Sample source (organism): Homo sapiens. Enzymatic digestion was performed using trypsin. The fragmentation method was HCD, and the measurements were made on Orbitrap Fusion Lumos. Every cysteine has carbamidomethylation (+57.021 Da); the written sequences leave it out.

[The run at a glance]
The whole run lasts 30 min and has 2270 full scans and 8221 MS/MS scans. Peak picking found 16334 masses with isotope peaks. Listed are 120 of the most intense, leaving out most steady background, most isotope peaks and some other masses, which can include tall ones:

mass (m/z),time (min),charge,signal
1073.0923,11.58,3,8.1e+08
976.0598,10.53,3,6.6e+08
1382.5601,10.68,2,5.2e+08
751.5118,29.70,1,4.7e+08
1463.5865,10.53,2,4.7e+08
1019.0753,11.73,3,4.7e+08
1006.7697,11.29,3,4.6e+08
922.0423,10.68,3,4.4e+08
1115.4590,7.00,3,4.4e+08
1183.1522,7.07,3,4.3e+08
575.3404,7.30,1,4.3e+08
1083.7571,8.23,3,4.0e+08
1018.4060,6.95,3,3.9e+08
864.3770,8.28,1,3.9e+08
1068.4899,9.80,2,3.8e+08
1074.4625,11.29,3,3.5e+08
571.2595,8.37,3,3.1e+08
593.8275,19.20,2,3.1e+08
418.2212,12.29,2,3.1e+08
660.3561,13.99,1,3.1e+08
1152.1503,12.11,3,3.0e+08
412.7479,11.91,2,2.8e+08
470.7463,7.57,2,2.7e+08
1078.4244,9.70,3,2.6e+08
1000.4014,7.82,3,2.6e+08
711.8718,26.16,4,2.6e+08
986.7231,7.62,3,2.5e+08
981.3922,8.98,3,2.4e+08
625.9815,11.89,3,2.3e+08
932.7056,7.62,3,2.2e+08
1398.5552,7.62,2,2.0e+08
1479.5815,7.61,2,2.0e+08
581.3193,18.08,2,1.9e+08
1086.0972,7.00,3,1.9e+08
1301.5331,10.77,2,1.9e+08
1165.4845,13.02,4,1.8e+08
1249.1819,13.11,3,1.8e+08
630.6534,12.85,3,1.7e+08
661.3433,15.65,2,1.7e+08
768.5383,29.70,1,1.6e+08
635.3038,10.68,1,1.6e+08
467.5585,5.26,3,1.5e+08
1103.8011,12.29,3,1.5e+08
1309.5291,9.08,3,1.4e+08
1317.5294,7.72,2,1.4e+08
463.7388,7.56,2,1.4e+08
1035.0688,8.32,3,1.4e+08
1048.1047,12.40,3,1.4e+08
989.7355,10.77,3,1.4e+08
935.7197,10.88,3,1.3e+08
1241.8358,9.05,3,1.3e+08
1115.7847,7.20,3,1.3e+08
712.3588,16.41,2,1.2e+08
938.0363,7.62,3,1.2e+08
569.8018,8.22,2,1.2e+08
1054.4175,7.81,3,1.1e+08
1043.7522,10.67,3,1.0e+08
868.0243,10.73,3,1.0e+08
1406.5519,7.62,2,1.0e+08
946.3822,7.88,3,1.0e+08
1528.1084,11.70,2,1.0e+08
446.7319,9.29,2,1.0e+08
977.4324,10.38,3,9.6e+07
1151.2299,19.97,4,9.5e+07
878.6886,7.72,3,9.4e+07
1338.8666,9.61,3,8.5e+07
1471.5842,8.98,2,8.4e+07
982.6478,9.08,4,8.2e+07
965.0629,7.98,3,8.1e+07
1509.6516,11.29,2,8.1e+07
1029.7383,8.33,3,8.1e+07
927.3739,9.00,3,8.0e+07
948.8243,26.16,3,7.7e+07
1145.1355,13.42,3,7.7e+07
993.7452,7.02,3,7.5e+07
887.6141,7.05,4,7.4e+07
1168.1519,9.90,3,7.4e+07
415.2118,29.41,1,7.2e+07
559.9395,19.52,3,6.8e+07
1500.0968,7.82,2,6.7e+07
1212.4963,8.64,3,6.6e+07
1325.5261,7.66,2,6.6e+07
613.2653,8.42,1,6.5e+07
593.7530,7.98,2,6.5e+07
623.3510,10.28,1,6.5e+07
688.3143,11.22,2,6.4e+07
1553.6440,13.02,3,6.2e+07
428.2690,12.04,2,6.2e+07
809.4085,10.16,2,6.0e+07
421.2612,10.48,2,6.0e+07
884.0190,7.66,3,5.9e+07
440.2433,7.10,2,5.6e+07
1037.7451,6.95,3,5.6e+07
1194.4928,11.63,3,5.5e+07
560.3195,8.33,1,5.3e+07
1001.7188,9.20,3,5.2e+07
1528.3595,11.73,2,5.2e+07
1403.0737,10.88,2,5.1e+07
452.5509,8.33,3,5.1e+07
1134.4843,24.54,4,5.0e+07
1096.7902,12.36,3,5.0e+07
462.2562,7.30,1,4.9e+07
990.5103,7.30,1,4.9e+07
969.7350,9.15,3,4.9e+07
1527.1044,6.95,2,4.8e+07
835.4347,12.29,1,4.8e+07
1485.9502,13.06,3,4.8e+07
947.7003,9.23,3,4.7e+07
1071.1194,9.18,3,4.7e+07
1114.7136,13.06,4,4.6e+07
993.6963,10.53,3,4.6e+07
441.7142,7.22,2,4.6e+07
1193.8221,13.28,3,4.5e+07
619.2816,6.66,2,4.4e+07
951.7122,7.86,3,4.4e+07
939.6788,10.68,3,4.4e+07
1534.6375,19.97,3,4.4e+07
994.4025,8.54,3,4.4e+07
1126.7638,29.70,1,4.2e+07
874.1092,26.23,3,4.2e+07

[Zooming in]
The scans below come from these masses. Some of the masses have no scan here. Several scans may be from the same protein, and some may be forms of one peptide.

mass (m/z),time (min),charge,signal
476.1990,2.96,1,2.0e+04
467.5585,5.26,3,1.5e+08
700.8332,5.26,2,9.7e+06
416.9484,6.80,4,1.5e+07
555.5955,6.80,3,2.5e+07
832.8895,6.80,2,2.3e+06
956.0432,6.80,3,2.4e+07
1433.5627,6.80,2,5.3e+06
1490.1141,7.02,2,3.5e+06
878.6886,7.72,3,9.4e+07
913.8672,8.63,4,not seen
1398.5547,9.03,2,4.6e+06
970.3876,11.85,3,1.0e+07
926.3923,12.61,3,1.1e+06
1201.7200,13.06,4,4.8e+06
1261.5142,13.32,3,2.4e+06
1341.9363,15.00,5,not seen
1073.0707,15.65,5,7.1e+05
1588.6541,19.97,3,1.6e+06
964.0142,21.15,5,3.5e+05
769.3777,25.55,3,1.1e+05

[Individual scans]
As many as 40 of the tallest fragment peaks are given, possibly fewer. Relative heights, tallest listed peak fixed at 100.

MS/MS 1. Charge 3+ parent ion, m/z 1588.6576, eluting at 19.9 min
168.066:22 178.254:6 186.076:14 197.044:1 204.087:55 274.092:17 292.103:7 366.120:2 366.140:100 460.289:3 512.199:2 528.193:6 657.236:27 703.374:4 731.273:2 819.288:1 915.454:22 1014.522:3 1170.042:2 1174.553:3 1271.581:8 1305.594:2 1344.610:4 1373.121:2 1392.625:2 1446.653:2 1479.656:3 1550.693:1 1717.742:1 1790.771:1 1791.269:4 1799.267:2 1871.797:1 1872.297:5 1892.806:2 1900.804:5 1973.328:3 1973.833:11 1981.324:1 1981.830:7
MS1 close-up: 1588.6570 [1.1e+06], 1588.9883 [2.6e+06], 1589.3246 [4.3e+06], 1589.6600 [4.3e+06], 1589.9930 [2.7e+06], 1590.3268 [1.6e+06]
Best candidate: GLTFQQN(HexNAc5Hex6Fuc1NeuAc1)ASSMCVPDQDTAIR - 90%
Explained peaks: 168.07: HexNAc-2H2O oxonium | 186.08: HexNAc-H2O oxonium | 204.09: HexNAc oxonium | 274.09: NeuAc-H2O oxonium | 292.10: NeuAc oxonium | 366.14: HexHexNAc oxonium | 460.29: y4+ | 512.20: HexHexNAcFuc oxonium | 528.19: Hex2HexNAc oxonium | 657.24: HexHexNAcNeuAc oxonium | 703.37: y6+ | 915.45: y8+ | 1014.52: y9+ | 1170.04: Y0++ | 1174.55: y10+ | 1271.58: Y1++ | 1305.59: y11+ | 1344.61: Y1+Fuc++ | 1373.12: Y2++ | 1392.63: y12+ | 1479.66: y13+ | 1550.69: y14+

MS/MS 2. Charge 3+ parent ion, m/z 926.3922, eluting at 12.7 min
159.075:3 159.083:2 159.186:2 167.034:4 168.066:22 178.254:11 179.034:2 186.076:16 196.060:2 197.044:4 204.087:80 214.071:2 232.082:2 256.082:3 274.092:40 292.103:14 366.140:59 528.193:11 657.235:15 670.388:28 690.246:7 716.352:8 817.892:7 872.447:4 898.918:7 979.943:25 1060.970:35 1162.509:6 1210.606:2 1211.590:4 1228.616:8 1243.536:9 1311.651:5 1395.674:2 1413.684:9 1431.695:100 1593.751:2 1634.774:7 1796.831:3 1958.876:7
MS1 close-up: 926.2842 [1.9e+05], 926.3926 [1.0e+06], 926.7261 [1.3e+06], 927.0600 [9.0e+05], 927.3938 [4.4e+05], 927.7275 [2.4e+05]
Best candidate: EN(HexNAc3Hex4NeuAc1)ISDPTSPLR - 90%
Explained peaks: 168.07: HexNAc-2H2O oxonium | 186.08: HexNAc-H2O oxonium | 204.09: HexNAc oxonium | 274.09: NeuAc-H2O oxonium | 292.10: NeuAc oxonium | 366.14: HexHexNAc oxonium | 528.19: Hex2HexNAc oxonium | 657.24: HexHexNAcNeuAc oxonium | 670.39: y6+ | 716.35: Y1++ | 817.89: Y2++ | 872.45: y8+ | 898.92: Y3++ | 979.94: Y4++ | 1060.97: Y5++ | 1228.62: Y0+ | 1431.70: Y1+ | 1634.77: Y2+ | 1796.83: Y3+ | 1958.88: Y4+

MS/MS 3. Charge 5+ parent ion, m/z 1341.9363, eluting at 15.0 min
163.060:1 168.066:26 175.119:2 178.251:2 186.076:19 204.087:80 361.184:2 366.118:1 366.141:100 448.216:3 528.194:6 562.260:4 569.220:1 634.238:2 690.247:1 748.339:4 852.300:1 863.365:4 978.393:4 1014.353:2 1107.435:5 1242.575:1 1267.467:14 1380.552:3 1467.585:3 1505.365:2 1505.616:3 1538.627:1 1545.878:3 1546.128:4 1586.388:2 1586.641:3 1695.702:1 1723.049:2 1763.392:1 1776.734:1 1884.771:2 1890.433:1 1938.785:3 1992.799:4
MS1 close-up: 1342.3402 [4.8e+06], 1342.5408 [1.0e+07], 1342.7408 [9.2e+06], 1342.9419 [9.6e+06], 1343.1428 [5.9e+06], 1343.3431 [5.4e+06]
Best candidate: unknown

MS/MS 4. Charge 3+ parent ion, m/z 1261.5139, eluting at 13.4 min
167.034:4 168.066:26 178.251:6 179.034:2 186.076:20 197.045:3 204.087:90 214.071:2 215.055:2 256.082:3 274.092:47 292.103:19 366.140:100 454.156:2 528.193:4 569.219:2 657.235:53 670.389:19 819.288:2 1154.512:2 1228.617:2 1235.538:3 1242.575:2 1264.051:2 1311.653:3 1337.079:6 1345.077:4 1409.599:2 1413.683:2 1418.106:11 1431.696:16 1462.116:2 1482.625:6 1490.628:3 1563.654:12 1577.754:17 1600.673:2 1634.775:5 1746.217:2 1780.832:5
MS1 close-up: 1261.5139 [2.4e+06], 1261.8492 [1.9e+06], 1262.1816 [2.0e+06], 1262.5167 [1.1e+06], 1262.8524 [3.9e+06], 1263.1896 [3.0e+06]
Best candidate: no reliable match

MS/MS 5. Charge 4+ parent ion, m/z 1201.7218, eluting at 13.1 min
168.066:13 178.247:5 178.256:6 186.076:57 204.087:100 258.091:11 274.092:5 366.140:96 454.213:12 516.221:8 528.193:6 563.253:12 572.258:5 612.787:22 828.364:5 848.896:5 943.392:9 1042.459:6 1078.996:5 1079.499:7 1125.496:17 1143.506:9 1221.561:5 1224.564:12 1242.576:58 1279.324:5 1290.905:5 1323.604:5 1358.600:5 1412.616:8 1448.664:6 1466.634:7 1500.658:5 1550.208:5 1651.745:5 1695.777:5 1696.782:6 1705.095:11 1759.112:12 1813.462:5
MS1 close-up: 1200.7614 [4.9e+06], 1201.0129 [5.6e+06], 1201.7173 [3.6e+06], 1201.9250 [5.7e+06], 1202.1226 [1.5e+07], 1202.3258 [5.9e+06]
Best candidate: unassigned

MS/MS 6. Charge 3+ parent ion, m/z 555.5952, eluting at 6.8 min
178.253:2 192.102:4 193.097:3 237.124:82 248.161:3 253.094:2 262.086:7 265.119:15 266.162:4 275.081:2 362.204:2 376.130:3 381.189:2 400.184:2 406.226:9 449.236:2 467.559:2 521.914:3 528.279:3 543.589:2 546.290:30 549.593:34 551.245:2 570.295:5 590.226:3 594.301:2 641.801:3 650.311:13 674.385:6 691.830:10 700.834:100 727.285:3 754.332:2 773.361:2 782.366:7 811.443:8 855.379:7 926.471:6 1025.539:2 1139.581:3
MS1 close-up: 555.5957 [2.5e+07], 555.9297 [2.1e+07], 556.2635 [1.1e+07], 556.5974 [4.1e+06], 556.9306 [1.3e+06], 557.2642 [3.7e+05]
Best candidate: TYTCNVDHKPSNTK - 99%
Explained peaks: 237.12: a2+ | 248.16: y2+ | 253.09: internal DH | 262.09: internal TC | 265.12: b2+ | 266.16: internal HK | 275.08: internal CN | 362.20: y3+ | 376.13: internal TCN | 381.19: internal DHK | 400.18: internal PSNT | 406.23: y7++ | 449.24: y4+ | 467.56: y12+++ | 521.91: y13+++ | 528.28: y5-H2O+ | 546.29: y5+ | 549.59: precursor-H2O+++ | 551.25: b9-H2O++ | 570.30: y10++ | 641.80: y11-NH3++ | 650.31: y11++ | 674.39: y6+ | 691.83: y12-H2O++ | 700.83: y12++ | 773.36: y13-H2O++ | 782.37: y13++ | 811.44: y7+ | 926.47: y8+ | 1025.54: y9+ | 1139.58: y10+

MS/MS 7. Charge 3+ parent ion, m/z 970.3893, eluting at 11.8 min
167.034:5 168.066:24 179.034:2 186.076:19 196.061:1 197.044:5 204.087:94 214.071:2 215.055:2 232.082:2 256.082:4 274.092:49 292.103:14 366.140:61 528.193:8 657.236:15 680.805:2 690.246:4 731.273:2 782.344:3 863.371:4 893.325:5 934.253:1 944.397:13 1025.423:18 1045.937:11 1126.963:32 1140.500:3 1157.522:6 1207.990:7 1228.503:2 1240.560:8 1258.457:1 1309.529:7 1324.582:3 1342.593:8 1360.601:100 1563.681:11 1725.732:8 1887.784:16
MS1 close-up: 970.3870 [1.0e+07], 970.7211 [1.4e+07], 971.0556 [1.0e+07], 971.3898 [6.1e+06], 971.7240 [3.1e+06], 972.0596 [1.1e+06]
Best candidate: none found

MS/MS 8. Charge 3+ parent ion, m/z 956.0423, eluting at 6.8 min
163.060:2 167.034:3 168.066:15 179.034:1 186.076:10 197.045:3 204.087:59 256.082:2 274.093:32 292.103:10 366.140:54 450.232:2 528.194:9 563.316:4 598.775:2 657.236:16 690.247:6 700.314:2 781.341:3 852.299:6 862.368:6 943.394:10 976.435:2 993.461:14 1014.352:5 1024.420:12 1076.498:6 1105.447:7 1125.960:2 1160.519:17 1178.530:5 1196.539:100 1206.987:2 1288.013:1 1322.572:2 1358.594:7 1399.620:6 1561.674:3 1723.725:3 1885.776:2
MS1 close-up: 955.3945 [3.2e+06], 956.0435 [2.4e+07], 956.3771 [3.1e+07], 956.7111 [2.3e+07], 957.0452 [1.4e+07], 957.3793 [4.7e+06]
Best candidate: N(HexNAc3Hex6NeuAc1)NSDISSTR - 90%
Explained peaks: 168.07: HexNAc-2H2O oxonium | 186.08: HexNAc-H2O oxonium | 204.09: HexNAc oxonium | 274.09: NeuAc-H2O oxonium | 292.10: NeuAc oxonium | 366.14: HexHexNAc oxonium | 450.23: y4+ | 528.19: Hex2HexNAc oxonium | 563.32: y5+ | 598.78: Y1++ | 657.24: HexHexNAcNeuAc oxonium | 700.31: Y2++ | 781.34: Y3++ | 862.37: Y4++ | 943.39: Y5++ | 993.46: Y0+ | 1196.54: Y1+ | 1399.62: Y2+ | 1561.67: Y3+ | 1723.73: Y4+ | 1885.78: Y5+

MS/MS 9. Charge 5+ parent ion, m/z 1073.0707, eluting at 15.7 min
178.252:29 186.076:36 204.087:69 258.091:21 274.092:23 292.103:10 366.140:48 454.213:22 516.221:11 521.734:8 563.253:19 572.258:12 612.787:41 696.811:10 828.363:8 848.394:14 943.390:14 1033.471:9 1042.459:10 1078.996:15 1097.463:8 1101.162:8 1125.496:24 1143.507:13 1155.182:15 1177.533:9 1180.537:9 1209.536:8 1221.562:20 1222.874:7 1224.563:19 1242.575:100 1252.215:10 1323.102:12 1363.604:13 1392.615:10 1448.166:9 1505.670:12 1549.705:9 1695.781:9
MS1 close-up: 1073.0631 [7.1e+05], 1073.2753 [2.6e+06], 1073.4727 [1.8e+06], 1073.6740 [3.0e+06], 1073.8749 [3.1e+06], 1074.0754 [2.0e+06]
Best candidate: no confident match

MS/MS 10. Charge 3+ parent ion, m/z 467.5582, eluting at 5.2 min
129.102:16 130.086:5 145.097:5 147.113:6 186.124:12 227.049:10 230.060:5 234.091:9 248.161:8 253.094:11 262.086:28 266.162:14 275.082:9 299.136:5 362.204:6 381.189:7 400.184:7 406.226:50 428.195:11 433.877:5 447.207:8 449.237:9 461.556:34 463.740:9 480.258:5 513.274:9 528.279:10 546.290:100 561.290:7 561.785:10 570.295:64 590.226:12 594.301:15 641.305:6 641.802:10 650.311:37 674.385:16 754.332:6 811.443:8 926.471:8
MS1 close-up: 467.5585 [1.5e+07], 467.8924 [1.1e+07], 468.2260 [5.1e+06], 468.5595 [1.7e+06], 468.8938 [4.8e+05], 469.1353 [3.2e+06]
Compared with scan 6, the neutral mass is about 264.11 Da lighter. The peaks in common include that scan's y4+, y5+, y6+, y7+, y7++, y8+, y10++ and y11++. Shifted by that mass, divided by the ion's charge: scan 6's y13+++ to 433.88 (y11+++ here).
Best candidate: TCNVDHKPSNTK - 99%
Explained peaks: 129.10: y1-H2O+ | 130.09: y1-NH3+ | 147.11: y1+ | 234.09: a2+ | 248.16: y2+ | 253.09: internal DH | 262.09: b2+ | 266.16: internal HK | 275.08: internal CN | 299.14: internal PSN | 362.20: y3+ | 381.19: internal DHK | 400.18: internal PSNT | 406.23: y7++ | 428.20: b7++ | 433.88: y11+++ | 449.24: y4+ | 461.56: precursor-H2O+++ | 463.74: y8++ | 480.26: internal VDHK | 513.27: y9++ | 528.28: y5-H2O+ | 546.29: y5+ | 561.29: y10-H2O++ | 561.79: y10-NH3++ | 570.30: y10++ | 590.23: b5+ | 641.31: y11-H2O++ | 641.80: y11-NH3++ | 650.31: y11++ | 674.39: y6+ | 811.44: y7+ | 926.47: y8+

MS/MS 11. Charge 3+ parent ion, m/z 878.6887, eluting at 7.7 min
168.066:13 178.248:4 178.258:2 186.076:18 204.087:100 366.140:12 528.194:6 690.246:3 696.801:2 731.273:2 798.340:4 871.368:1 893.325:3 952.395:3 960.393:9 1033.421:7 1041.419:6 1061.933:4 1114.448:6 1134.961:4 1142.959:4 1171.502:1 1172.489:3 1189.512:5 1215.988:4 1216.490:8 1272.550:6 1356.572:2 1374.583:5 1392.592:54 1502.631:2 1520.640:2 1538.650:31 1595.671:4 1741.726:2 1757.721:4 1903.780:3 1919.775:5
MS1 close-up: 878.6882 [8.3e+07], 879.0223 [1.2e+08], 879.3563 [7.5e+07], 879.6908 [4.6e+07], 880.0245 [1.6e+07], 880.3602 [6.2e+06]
Best candidate: not identified

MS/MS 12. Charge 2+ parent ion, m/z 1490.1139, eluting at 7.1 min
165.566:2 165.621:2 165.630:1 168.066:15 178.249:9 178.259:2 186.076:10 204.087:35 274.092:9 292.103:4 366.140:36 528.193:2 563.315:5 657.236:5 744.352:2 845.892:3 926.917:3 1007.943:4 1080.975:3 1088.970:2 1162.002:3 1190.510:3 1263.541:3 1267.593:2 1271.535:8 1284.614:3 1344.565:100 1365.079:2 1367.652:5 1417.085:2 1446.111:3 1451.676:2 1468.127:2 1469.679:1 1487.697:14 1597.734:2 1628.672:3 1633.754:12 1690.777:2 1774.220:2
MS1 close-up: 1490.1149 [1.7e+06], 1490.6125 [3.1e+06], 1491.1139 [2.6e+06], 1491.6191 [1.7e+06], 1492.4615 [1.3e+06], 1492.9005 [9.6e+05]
Best candidate: unassigned

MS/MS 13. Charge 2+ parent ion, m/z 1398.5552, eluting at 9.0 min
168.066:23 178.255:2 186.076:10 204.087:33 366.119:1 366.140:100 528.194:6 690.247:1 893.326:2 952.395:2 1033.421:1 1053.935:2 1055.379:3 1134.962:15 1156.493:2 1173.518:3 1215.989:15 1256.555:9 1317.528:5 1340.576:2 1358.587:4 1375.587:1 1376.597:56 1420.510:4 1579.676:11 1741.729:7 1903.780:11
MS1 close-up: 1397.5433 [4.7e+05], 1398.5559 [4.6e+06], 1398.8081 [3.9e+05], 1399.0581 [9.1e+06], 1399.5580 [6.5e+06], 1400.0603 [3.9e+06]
Best candidate: no confident match

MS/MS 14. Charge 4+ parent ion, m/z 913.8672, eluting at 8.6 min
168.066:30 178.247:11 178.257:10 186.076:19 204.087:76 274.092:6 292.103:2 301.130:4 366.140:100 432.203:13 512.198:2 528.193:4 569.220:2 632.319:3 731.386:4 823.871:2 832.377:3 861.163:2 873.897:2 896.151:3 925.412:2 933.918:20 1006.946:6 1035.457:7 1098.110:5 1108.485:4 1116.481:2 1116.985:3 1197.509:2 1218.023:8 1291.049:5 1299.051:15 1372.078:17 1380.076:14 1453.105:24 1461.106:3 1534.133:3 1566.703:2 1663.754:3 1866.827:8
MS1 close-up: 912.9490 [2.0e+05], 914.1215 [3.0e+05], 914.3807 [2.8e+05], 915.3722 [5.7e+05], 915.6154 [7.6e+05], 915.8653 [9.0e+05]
Best candidate: HYTNSSQDVTVPCR with an N-glycan of about 1988 Da, composition not settled, taking the precursor as the M+1 isotope peak - 90%
Explained peaks: 168.07: HexNAc-2H2O oxonium | 186.08: HexNAc-H2O oxonium | 204.09: HexNAc oxonium | 301.13: b2+ | 366.14: HexHexNAc oxonium | 432.20: y3+ | 528.19: Hex2HexNAc oxonium | 632.32: y5+ | 731.39: y6+ | 832.38: Y0++ | 933.92: Y1++ | 1035.46: Y2++ | 1116.48: b10-NH3+ | 1197.51: Y4++ | 1663.75: Y0+ | 1866.83: Y1+

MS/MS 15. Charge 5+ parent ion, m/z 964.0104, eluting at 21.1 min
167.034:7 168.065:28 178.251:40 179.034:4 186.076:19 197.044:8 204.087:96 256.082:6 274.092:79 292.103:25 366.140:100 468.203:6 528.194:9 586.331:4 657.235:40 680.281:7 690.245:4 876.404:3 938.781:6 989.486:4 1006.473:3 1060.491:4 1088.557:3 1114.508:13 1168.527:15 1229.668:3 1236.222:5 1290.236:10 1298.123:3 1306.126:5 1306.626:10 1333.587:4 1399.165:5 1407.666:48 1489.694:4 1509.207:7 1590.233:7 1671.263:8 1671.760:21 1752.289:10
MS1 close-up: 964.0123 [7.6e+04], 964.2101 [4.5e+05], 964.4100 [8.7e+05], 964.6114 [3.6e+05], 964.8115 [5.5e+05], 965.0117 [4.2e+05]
Best candidate: LGHCPDPVLVNGEFSSSGPVN(HexNAc4Hex5NeuAc2)VSDK - 90%
Explained peaks: 168.07: HexNAc-2H2O oxonium | 186.08: HexNAc-H2O oxonium | 204.09: HexNAc oxonium | 274.09: NeuAc-H2O oxonium | 292.10: NeuAc oxonium | 366.14: HexHexNAc oxonium | 468.20: b4+ | 528.19: Hex2HexNAc oxonium | 657.24: HexHexNAcNeuAc oxonium | 680.28: b6+ | 876.40: b8+ | 938.78: Y1+++ | 989.49: b9+ | 1006.47: Y2+++ | 1060.49: Y3+++ | 1088.56: b10+ | 1114.51: Y4+++ | 1168.53: Y5+++ | 1306.13: Y0++ | 1306.63: Y0++ M+1 | 1407.67: Y1++ | 1509.21: Y2++ | 1590.23: Y3++ | 1671.26: Y4++ | 1671.76: Y4++ M+1 | 1752.29: Y5++

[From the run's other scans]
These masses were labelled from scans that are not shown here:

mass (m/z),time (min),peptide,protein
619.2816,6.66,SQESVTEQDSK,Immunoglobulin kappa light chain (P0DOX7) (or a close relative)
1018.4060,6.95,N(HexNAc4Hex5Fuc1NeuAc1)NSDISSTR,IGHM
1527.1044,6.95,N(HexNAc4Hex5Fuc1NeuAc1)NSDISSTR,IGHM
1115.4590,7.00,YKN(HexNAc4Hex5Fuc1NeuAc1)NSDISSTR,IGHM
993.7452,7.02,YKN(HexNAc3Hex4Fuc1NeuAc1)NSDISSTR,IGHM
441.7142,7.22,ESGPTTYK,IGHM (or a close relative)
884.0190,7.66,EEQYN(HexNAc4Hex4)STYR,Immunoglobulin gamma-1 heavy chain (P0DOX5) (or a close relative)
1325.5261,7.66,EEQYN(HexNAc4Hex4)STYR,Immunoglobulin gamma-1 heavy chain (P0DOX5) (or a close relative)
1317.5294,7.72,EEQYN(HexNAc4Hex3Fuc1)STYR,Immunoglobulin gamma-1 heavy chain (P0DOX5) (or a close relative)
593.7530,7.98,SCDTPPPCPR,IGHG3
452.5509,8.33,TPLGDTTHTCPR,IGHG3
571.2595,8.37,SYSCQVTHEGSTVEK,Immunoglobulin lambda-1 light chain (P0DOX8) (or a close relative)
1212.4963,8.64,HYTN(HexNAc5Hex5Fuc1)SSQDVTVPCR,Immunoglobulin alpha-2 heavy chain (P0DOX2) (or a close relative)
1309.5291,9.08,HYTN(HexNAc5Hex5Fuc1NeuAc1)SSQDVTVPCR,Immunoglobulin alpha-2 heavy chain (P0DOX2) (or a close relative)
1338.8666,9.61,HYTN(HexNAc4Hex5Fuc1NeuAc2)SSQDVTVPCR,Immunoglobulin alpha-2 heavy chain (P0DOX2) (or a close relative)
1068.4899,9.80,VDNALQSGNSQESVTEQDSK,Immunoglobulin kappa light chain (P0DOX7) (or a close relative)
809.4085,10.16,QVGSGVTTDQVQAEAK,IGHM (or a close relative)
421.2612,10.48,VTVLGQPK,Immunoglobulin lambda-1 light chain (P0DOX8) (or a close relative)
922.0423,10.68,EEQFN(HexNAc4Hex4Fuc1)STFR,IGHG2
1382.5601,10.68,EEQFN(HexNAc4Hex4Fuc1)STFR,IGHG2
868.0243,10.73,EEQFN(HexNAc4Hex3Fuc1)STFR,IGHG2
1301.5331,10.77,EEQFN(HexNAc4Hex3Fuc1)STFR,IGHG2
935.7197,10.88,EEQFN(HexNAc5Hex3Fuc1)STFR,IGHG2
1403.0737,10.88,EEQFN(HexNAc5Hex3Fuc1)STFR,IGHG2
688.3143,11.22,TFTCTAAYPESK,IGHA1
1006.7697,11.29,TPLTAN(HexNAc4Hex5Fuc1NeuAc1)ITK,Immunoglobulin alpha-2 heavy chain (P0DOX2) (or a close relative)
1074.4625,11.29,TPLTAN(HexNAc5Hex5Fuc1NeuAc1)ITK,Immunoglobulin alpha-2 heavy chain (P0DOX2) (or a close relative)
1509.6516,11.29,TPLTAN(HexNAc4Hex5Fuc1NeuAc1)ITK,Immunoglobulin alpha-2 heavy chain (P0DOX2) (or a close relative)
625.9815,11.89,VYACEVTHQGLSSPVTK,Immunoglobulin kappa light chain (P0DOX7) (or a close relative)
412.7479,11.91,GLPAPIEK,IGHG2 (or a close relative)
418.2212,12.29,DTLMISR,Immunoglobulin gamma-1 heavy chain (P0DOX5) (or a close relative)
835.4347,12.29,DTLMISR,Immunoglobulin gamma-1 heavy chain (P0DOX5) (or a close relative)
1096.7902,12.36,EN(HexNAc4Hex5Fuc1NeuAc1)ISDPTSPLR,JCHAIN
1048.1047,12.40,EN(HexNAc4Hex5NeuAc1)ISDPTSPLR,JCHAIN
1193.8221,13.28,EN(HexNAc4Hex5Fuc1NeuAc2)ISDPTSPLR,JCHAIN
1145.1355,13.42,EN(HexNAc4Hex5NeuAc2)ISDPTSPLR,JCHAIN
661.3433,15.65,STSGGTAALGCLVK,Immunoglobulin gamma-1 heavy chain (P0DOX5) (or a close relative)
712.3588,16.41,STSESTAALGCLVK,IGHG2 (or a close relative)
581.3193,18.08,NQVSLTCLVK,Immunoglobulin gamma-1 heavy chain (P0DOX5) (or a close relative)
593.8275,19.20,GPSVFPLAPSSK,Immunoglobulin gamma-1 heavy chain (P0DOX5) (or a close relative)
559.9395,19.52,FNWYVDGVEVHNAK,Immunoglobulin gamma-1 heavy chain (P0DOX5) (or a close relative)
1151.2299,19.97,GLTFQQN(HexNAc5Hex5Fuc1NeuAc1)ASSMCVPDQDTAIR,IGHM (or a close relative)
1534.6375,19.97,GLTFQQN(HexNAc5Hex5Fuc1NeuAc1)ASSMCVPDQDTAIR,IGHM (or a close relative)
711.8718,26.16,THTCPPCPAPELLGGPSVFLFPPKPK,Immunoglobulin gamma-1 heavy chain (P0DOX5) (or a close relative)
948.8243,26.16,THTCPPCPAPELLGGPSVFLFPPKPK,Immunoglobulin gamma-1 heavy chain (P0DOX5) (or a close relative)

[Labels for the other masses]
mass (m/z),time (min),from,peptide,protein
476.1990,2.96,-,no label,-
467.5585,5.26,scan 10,TCNVDHKPSNTK,IGHG2 (or a close relative)
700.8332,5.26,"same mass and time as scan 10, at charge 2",TCNVDHKPSNTK,IGHG2 (or a close relative)
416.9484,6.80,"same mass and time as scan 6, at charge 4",TYTCNVDHKPSNTK,IGHG2 (or a close relative)
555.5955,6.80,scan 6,TYTCNVDHKPSNTK,IGHG2 (or a close relative)
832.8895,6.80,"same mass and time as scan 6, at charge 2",TYTCNVDHKPSNTK,IGHG2 (or a close relative)
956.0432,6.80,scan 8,N(HexNAc3Hex6NeuAc1)NSDISSTR,IGHM
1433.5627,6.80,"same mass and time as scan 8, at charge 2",N(HexNAc3Hex6NeuAc1)NSDISSTR,IGHM
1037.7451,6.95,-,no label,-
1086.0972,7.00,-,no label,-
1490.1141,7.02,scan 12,no label,-
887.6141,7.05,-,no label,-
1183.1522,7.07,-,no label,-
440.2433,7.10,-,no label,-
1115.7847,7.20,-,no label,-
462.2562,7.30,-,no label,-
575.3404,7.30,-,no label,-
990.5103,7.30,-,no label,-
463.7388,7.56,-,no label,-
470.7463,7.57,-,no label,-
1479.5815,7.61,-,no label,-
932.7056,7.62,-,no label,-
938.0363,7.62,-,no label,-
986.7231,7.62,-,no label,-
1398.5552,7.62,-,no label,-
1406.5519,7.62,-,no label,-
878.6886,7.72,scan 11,no label,-
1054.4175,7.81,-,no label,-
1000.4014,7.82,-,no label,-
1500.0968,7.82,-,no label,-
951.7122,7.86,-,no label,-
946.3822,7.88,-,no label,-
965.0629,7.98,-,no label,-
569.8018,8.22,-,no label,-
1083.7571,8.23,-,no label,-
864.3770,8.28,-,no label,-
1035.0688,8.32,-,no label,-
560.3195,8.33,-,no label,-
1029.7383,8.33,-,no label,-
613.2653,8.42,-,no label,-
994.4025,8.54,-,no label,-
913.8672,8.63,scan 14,"HYTNSSQDVTVPCR plus an N-glycan near 1988 Da; its composition is open, taking the precursor as the M+1 isotope peak",Immunoglobulin alpha-2 heavy chain (P0DOX2) (or a close relative)
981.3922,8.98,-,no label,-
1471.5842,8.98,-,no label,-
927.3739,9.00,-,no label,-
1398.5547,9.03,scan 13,no label,-
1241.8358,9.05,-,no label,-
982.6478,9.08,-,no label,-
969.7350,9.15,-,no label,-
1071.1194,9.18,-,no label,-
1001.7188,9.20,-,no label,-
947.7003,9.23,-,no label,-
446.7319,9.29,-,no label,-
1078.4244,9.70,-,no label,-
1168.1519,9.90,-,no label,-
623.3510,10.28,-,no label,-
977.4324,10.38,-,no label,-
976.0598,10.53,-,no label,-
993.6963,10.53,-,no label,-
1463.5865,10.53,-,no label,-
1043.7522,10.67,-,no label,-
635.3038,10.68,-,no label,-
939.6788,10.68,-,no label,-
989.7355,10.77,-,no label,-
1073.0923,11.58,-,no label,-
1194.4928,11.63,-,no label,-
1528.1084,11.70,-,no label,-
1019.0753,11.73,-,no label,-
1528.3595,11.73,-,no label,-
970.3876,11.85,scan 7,no label,-
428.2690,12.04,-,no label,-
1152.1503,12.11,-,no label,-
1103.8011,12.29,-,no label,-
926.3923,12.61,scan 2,EN(HexNAc3Hex4NeuAc1)ISDPTSPLR,JCHAIN
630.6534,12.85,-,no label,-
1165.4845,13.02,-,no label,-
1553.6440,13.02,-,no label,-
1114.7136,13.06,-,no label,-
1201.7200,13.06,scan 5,no label,-
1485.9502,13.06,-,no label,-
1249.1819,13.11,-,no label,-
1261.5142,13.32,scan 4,no label,-
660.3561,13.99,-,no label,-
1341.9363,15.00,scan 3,no label,-
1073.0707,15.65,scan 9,no label,-
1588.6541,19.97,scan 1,GLTFQQN(HexNAc5Hex6Fuc1NeuAc1)ASSMCVPDQDTAIR,IGHM (or a close relative)
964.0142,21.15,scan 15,LGHCPDPVLVNGEFSSSGPVN(HexNAc4Hex5NeuAc2)VSDK,C4BPB
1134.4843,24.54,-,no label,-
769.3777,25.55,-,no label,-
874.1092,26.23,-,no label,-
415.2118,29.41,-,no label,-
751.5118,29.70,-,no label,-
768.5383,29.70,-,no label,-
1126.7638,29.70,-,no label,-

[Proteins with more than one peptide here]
- Scans 1 and 8: 2 peptides of Immunoglobulin heavy constant mu (IGHM, P01871). These scans cover residues 46-54 and 203-223 of its 474 residues. 1 of the peptides could also come from a close relative.
- Scans 6 and 10: 2 peptides of Immunoglobulin heavy constant gamma 2 (IGHG2, P01859). These scans cover residues 80-93 of its 395 residues. Each could also come from a close relative.